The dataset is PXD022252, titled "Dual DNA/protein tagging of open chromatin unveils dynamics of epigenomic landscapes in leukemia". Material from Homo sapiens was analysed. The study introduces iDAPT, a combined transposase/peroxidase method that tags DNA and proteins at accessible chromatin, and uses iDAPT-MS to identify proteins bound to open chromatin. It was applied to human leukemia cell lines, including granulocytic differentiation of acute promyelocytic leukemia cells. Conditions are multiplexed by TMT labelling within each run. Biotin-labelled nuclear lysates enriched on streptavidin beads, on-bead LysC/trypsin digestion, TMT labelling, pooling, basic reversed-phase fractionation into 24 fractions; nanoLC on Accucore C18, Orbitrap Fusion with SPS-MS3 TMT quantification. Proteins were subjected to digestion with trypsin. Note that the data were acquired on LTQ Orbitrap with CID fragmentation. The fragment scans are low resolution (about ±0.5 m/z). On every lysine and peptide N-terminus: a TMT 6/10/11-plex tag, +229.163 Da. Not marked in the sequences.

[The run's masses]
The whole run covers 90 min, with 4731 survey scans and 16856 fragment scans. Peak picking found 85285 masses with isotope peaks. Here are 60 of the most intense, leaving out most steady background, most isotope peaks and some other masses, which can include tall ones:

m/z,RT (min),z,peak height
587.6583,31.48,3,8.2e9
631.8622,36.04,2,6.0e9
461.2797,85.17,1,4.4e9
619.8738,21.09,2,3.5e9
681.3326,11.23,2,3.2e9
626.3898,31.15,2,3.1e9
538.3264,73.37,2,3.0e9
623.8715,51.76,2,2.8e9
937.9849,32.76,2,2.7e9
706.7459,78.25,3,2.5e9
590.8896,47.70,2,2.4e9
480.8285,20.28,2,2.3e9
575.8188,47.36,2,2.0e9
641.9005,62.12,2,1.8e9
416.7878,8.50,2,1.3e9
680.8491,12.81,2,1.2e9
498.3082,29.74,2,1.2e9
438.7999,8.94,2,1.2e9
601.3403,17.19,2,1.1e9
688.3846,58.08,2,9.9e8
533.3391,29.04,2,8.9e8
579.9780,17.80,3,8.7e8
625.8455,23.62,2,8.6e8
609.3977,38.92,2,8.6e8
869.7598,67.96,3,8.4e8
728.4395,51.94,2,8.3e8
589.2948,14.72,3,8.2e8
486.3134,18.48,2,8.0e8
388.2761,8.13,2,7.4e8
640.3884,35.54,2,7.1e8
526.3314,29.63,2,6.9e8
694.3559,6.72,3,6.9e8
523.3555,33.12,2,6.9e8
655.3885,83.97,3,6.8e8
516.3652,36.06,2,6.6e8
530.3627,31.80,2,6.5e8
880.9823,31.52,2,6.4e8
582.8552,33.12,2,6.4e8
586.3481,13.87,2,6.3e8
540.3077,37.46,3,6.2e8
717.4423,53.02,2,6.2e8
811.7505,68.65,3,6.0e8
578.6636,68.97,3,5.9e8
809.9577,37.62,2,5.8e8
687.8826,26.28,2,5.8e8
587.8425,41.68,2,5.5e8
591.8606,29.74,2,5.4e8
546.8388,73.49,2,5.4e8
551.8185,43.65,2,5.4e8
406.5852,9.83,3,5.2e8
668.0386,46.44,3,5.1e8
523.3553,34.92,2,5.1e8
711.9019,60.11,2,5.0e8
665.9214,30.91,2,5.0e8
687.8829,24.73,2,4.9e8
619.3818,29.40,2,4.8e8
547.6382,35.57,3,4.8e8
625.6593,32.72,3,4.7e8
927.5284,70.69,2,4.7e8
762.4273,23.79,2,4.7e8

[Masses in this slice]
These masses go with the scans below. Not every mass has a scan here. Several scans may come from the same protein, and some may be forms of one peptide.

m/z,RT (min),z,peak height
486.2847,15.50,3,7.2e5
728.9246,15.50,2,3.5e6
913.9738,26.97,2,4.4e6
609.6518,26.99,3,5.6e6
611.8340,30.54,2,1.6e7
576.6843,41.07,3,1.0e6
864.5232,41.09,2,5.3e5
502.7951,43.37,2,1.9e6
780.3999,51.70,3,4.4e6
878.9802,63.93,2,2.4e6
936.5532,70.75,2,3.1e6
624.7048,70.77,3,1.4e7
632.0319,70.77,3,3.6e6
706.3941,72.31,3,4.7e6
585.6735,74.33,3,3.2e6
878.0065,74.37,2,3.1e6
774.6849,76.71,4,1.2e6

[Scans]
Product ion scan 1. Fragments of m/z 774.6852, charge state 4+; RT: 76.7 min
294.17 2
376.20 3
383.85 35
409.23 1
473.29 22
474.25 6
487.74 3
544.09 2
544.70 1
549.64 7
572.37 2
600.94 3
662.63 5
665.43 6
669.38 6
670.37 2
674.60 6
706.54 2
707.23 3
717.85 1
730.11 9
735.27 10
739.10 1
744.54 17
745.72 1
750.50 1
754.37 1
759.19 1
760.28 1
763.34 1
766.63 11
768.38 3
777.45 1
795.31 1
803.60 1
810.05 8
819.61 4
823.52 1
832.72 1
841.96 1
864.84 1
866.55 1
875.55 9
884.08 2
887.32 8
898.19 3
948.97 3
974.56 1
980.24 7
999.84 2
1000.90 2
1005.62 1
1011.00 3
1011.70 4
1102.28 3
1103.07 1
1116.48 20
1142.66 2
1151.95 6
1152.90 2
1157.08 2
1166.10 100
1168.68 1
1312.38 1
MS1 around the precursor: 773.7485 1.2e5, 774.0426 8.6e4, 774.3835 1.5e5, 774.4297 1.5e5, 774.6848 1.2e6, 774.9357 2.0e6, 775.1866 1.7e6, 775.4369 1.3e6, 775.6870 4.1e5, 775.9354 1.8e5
Fragment assignments: none made
Peptide candidates: no reliable match

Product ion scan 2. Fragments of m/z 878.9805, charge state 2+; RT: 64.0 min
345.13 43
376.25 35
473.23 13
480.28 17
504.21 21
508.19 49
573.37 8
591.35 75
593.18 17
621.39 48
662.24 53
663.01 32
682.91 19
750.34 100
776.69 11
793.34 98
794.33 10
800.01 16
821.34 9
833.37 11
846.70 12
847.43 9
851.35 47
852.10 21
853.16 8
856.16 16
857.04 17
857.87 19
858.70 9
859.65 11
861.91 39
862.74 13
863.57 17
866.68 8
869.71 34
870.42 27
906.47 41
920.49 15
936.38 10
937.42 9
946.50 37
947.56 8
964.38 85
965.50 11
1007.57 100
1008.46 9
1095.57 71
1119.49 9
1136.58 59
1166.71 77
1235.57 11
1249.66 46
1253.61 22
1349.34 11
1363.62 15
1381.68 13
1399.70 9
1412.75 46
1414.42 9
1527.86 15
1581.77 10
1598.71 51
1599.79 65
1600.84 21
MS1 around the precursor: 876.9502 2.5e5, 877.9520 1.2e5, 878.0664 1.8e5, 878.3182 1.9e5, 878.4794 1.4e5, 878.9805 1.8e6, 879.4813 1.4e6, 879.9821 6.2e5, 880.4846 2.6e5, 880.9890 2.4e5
Fragment assignments: 345.13 (b_1); 376.25 (y_1); 480.28 (a_2); 504.21 (y_2 or y_7^2+); 508.19 (b_2); 573.37 (y_3-H2O); 591.35 (y_3); 593.18 (a_3); 621.39 (b_3); 662.24 (y_4); 750.34 (b_4); 793.34 (y_5); 794.33 (y_5 13C); 833.37 (b_5-H2O); 851.35 (b_5); 869.71 (parent-H2O^2+); 906.47 (y_6); 946.50 (b_6-H2O); 947.56 (b_6-H2O 13C); 964.38 (b_6); 965.50 (b_6 13C); 1007.57 (y_7); 1008.46 (y_7 13C); 1095.57 (b_7); 1119.49 (y_8-NH3); 1136.58 (y_8); 1166.71 (b_8); 1235.57 (b_9-H2O); 1249.66 (y_9); 1253.61 (b_9); 1363.62 (b_10-H2O); 1381.68 (b_10); 1412.75 (y_10)
Peptide candidates: {"DYLETLMASQK": "high"}
Source protein: tRNA-dihydrouridine(47) synthase [NAD(P)(+)]-like (DUS3L, Q96G46)

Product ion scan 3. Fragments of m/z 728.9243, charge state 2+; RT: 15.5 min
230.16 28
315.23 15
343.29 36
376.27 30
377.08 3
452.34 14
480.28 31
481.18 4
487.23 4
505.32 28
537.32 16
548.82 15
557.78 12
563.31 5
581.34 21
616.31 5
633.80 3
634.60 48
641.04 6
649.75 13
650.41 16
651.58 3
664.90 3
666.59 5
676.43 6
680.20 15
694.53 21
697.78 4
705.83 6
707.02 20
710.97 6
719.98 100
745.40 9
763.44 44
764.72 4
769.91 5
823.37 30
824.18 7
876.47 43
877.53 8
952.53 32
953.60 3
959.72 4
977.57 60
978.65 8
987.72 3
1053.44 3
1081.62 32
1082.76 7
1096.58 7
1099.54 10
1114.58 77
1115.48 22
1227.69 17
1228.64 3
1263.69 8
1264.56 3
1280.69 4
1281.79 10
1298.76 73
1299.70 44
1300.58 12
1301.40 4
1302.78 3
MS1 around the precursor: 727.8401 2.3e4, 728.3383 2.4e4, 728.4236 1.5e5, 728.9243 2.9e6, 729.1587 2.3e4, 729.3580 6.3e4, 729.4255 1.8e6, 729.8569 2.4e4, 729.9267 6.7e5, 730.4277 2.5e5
Fragment assignments: 315.23 (a_1); 343.29 (b_1); 376.27 (y_1); 377.08 (y_1 13C); 452.34 (a_2); 480.28 (b_2); 481.18 (b_2 13C); 487.23 (y_2-H2O); 505.32 (y_2); 548.82 (y_7-H2O^2+); 557.78 (y_7^2+); 563.31 (b_3-H2O); 581.34 (b_3); 616.31 (y_3-H2O); 676.43 (b_4-H2O); 694.53 (b_4); 719.98 (parent-H2O^2+); 745.40 (y_4-H2O); 763.44 (y_4); 823.37 (b_5); 824.18 (b_5 13C); 876.47 (y_5); 877.53 (y_5 13C); 952.53 (b_6); 953.60 (b_6 13C); 977.57 (y_6); 978.65 (y_6 13C); 1081.62 (b_7); 1082.76 (b_7 13C); 1096.58 (y_7-H2O); 1114.58 (y_7); 1115.48 (y_7 13C)
Peptide candidates: {"LHTLEEEK": "high"}
Source protein: Structural maintenance of chromosomes protein 3 (SMC3, Q9UQE7)

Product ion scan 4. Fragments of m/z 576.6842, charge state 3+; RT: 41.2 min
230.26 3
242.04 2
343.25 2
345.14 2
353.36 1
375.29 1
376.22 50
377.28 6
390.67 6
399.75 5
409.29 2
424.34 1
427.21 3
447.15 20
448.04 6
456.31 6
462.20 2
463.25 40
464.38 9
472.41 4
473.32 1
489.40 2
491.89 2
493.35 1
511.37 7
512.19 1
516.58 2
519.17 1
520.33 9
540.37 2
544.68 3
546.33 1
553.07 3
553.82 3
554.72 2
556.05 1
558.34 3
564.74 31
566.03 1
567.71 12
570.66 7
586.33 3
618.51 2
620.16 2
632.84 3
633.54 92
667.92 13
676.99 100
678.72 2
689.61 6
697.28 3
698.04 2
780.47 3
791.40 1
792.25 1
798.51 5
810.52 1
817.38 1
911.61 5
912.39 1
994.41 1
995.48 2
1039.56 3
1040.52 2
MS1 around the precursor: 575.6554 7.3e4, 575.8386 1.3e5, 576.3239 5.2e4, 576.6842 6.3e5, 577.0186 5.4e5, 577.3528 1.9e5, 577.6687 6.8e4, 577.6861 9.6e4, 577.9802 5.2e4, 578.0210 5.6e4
Fragment assignments: 376.22 (y_1); 377.28 (y_1 13C); 399.75 (b_5^2+); 447.15 (b_6-H2O^2+); 456.31 (b_6^2+); 463.25 (y_2); 464.38 (y_2 13C); 472.41 (b_2); 473.32 (b_2 13C); 511.37 (b_7-H2O^2+); 520.33 (b_7^2+); 567.71 (b_8-H2O^2+); 633.54 (b_9^2+); 667.92 (b_10-H2O^2+); 676.99 (b_10^2+); 689.61 (y_4); 697.28 (b_4); 780.47 (b_5-H2O); 798.51 (b_5); 911.61 (b_6); 1039.56 (b_7); 1040.52 (b_7 13C)
Peptide candidates: {"QNPQTLQLISK": "high"}
Source protein: Mediator of RNA polymerase II transcription subunit 17 (MED17, Q9NVC6)

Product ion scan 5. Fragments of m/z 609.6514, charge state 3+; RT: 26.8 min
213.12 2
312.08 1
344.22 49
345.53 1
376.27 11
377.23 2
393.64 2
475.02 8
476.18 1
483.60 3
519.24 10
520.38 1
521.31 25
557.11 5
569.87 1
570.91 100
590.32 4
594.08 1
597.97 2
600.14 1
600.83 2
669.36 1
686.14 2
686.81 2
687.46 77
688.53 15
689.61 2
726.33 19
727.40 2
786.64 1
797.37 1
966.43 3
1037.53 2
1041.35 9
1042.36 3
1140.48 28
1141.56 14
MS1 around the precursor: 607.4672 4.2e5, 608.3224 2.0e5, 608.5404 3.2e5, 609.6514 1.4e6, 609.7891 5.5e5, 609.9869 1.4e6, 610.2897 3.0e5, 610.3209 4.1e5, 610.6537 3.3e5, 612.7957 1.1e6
Fragment assignments: 344.22 (y_4^2+); 376.27 (y_1); 377.23 (y_1 13C); 393.64 (y_5^2+); 521.31 (b_7^2+); 570.91 (b_8^2+); 590.32 (y_3); 687.46 (y_4); 688.53 (y_4 13C); 726.33 (b_11^2+); 1041.35 (b_7); 1042.36 (b_7 13C); 1140.48 (b_8); 1141.56 (b_8 13C)
Peptide candidates: {"DPEPEDEVPDVK": "high"}
Source protein: Small ribosomal subunit protein uS5m (MRPS5, P82675)

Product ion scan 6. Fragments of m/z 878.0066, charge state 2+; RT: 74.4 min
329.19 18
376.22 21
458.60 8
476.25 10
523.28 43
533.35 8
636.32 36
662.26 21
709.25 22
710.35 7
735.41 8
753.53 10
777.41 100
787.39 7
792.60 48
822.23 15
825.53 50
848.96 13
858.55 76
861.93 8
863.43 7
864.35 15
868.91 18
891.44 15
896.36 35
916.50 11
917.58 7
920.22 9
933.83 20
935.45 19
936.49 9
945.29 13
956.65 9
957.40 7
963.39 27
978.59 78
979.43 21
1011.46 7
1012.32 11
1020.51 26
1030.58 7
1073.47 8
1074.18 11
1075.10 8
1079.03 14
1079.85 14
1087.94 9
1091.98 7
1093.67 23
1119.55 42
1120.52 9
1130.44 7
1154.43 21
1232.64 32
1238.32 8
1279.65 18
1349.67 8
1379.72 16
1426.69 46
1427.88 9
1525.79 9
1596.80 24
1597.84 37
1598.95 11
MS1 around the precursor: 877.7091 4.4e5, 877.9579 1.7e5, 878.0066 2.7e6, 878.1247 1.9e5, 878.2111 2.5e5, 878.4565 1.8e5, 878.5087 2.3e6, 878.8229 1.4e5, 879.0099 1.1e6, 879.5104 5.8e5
Fragment assignments: 329.19 (b_1); 376.22 (y_1); 476.25 (b_2); 523.28 (y_2); 533.35 (b_3); 636.32 (y_3); 662.26 (b_4); 735.41 (y_4); 777.41 (b_5); 792.60 (y_5); 864.35 (b_6); 868.91 (parent-H2O^2+); 891.44 (y_6); 935.45 (a_7); 963.39 (b_7); 978.59 (y_7); 979.43 (y_7 13C); 1020.51 (b_8); 1093.67 (y_8); 1119.55 (b_9); 1120.52 (b_9 13C); 1232.64 (b_10); 1279.65 (y_10); 1379.72 (b_11); 1426.69 (y_11); 1427.88 (y_11 13C)
Peptide candidates: {"VFGEDSVGVIFK": "high"}
Source protein: Phosphatidylinositol 4,5-bisphosphate 3-kinase catalytic subunit beta isoform (PIK3CB, P42338)

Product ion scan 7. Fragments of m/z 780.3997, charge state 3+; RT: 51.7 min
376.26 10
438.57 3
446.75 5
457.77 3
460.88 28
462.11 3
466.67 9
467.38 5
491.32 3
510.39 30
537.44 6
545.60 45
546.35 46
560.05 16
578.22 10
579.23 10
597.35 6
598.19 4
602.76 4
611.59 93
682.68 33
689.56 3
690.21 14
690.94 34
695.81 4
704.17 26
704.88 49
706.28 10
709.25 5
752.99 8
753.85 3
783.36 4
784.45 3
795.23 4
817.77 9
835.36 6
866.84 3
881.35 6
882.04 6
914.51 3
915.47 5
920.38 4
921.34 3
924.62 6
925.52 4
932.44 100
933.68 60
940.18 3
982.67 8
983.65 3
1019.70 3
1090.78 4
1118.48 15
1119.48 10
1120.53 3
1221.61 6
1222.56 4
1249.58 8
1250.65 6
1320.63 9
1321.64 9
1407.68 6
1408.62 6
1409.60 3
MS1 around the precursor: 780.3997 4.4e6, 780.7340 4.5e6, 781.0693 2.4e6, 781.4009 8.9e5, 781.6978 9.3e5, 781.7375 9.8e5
Fragment assignments: 376.26 (y_1); 460.88 (b_5^2+); 466.67 (y_6^2+); 491.32 (y_2); 510.39 (b_6^2+); 545.60 (b_7^2+); 560.05 (y_7^2+); 578.22 (y_3); 611.59 (b_8^2+); 704.17 (b_9^2+); 706.28 (y_4); 752.99 (b_10^2+); 783.36 (b_4); 817.77 (b_11^2+); 835.36 (y_5); 881.35 (b_12^2+); 914.51 (y_6-H2O); 915.47 (y_6-NH3); 920.38 (b_5); 932.44 (y_6); 982.67 (b_14^2+); 1118.48 (y_7); 1119.48 (y_7 13C); 1221.61 (b_8); 1222.56 (b_8 13C); 1249.58 (y_8); 1250.65 (y_8 13C); 1320.63 (y_9); 1321.64 (y_9 13C); 1407.68 (b_9); 1408.62 (b_9 13C)
Peptide candidates: {"YLYNHVAMWPEQSDK": "high"}
Source protein: Leucine--tRNA ligase, cytoplasmic (LARS1, Q9P2J5)

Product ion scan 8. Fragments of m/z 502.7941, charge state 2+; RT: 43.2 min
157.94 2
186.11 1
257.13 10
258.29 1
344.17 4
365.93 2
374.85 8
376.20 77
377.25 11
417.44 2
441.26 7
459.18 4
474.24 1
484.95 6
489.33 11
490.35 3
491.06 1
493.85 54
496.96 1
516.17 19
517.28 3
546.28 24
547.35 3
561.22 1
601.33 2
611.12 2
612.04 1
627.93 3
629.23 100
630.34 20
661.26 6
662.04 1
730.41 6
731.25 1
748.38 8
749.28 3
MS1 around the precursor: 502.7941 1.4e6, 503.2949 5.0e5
Fragment assignments: none made
Peptide candidates: no confident match

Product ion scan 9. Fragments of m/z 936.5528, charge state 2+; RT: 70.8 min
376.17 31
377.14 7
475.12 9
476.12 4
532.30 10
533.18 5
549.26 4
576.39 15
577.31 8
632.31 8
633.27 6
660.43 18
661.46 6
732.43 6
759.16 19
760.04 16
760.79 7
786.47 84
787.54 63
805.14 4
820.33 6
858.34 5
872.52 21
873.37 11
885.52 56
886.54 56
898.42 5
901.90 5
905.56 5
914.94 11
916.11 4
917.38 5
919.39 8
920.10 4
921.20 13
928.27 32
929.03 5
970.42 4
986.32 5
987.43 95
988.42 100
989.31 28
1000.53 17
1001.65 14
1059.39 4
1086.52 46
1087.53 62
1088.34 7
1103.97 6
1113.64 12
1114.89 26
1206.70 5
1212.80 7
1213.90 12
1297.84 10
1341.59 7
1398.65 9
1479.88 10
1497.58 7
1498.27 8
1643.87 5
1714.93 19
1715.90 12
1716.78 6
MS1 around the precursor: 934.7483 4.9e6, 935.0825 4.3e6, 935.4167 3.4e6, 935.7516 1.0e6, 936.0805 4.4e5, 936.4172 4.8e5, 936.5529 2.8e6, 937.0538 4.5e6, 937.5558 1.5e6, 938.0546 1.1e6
Fragment assignments: 376.17 (y_1); 377.14 (y_1 13C); 475.12 (y_2); 532.30 (b_3); 576.39 (y_3); 577.31 (y_3 13C); 632.31 (a_4); 660.43 (b_4); 661.46 (b_4 13C); 759.16 (b_5); 786.47 (y_5); 872.52 (b_6); 873.37 (b_6 13C); 885.52 (y_6); 970.42 (b_7-NH3); 987.43 (b_7); 1000.53 (y_7); 1001.65 (y_7 13C); 1086.52 (b_8); 1113.64 (y_8); 1212.80 (y_9); 1479.88 (b_12-NH3)
Peptide candidates: {"GMNQVLDVPLTVK": "high"}
Source protein: tRNA-dihydrouridine(47) synthase [NAD(P)(+)]-like (DUS3L, Q96G46)

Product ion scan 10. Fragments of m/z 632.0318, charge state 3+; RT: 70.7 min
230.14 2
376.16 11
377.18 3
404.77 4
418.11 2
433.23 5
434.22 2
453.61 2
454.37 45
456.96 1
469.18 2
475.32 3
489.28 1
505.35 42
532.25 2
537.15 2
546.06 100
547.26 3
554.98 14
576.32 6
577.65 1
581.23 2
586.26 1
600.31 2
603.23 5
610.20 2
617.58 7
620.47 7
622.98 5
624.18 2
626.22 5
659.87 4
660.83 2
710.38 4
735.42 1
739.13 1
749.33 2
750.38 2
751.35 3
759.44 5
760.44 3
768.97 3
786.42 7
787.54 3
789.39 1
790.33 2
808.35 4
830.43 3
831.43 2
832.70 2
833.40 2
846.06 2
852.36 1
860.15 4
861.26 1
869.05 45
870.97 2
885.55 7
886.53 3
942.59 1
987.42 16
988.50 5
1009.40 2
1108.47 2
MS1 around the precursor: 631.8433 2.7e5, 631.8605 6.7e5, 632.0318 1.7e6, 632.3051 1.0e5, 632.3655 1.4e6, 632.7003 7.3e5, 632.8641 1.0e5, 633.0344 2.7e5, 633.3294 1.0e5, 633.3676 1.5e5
Against scan 9, the neutral mass is about 21.98 Da heavier. Recurring here: scan 9's b_5, y_1, y_2, y_3, y_5 and y_6. Shifted by that mass: that scan's b_7 to 1009.40, b_8 to 1108.47.
Fragment assignments: 376.16 (y_1); 377.18 (y_1 13C); 475.32 (y_2); 505.35 (b_7^2+); 546.06 (b_8-H2O^2+); 554.98 (b_8^2+); 576.32 (y_3); 603.23 (b_9^2+); 659.87 (b_10^2+); 710.38 (b_11^2+); 759.44 (b_5); 760.44 (b_5 13C); 786.42 (y_5); 787.54 (y_5 13C); 885.55 (y_6); 886.53 (y_6 13C); 1009.40 (b_7); 1108.47 (b_8)
Peptide candidates: {"GMNQVLDVPLTVK with a sodium ion in place of a proton (+21.982 Da); the site is not settled": "fairly high"}
Source protein: tRNA-dihydrouridine(47) synthase [NAD(P)(+)]-like (DUS3L, Q96G46)

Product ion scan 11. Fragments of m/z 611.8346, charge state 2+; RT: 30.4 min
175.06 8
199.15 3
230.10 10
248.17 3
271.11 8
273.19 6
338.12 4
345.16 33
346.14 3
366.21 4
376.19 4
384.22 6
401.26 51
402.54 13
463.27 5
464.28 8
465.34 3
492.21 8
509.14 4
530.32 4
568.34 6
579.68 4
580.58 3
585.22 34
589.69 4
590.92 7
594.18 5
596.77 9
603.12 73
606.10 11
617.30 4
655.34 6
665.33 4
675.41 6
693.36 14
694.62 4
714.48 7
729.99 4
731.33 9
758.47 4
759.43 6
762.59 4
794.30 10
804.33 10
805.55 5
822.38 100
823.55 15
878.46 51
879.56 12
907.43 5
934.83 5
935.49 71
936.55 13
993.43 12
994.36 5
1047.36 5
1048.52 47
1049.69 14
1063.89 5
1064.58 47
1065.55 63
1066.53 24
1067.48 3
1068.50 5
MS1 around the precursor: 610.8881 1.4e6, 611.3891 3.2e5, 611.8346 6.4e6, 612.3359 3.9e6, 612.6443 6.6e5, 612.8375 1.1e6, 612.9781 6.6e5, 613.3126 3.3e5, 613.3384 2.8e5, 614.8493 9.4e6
Fragment assignments: 175.06 (y_1); 271.11 (y_2-NH3); 345.16 (b_1); 366.21 (y_6^2+); 384.22 (y_3-NH3); 401.26 (y_3); 464.28 (a_2); 492.21 (b_2); 530.32 (y_4); 603.12 (parent-H2O^2+); 606.10 (b_3); 617.30 (y_5); 665.33 (a_4); 675.41 (b_4-H2O); 693.36 (b_4); 731.33 (y_6); 804.33 (b_5-H2O); 822.38 (b_5); 823.55 (b_5 13C); 878.46 (y_7); 879.56 (y_7 13C); 907.43 (a_6); 935.49 (b_6); 936.55 (b_6 13C); 1048.52 (b_7); 1049.69 (b_7 13C)
Peptide candidates: {"DFNSELLR": "high"}
Source protein: Mediator of RNA polymerase II transcription subunit 17 (MED17, Q9NVC6)

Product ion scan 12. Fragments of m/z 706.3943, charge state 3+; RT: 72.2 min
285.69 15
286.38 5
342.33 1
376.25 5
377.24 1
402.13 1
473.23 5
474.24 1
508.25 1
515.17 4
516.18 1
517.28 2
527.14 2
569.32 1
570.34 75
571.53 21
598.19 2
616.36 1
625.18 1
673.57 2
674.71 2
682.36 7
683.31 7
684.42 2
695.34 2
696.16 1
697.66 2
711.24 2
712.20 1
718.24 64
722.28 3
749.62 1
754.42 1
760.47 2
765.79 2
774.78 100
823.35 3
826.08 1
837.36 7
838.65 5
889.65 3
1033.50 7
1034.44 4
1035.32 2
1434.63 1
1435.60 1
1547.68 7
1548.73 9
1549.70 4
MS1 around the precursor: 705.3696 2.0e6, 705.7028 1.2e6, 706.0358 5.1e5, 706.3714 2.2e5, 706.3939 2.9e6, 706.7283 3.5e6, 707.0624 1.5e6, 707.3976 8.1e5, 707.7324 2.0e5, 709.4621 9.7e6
Fragment assignments: 285.69 (y_3^2+); 376.25 (y_1); 473.23 (y_2); 474.24 (y_2 13C); 508.25 (b_2); 570.34 (y_3); 571.53 (y_3 13C); 682.36 (b_10^2+); 718.24 (b_11^2+); 722.28 (b_4); 774.78 (b_12^2+); 823.35 (b_13^2+); 837.36 (b_5); 1033.50 (b_7); 1034.44 (b_7 13C); 1434.63 (b_11); 1435.60 (b_11 13C); 1547.68 (b_12)
Peptide candidates: {"FMTLDPVSQDALPPK": "high"}
Source protein: Mediator of RNA polymerase II transcription subunit 17 (MED17, Q9NVC6)

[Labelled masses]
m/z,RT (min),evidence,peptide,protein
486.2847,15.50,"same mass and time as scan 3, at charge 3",LHTLEEEK,SMC3
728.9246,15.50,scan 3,LHTLEEEK,SMC3
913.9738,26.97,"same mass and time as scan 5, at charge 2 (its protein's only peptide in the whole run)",DPEPEDEVPDVK,MRPS5 (rests on one peptide)
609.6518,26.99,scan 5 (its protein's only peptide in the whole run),DPEPEDEVPDVK,MRPS5 (rests on one peptide)
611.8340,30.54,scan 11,DFNSELLR,MED17
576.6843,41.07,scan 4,QNPQTLQLISK,MED17
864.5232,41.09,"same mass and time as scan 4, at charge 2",QNPQTLQLISK,MED17
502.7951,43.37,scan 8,not assigned,-
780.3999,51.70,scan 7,YLYNHVAMWPEQSDK,LARS1
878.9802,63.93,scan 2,DYLETLMASQK,DUS3L
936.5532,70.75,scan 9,GMNQVLDVPLTVK,DUS3L
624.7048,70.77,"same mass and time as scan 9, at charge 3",GMNQVLDVPLTVK,DUS3L
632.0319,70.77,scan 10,"GMNQVLDVPLTVK and a sodium ion in place of a proton (+21.982 Da), position not fixed by the fragments",DUS3L
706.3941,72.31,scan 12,FMTLDPVSQDALPPK,MED17
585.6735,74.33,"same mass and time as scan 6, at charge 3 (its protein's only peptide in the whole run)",VFGEDSVGVIFK,PIK3CB (rests on one peptide)
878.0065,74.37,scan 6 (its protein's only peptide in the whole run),VFGEDSVGVIFK,PIK3CB (rests on one peptide)
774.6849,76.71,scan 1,not assigned,-

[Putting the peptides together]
- Scans 2, 9 and 10: 2 peptides of tRNA-dihydrouridine(47) synthase [NAD(P)(+)]-like (DUS3L, Q96G46). These scans cover residues 423-435 and 609-619 of its 650 residues.
- Scans 4, 11 and 12: 3 peptides of Mediator of RNA polymerase II transcription subunit 17 (MED17, Q9NVC6). These scans cover residues 124-149 and 182-189 of its 651 residues.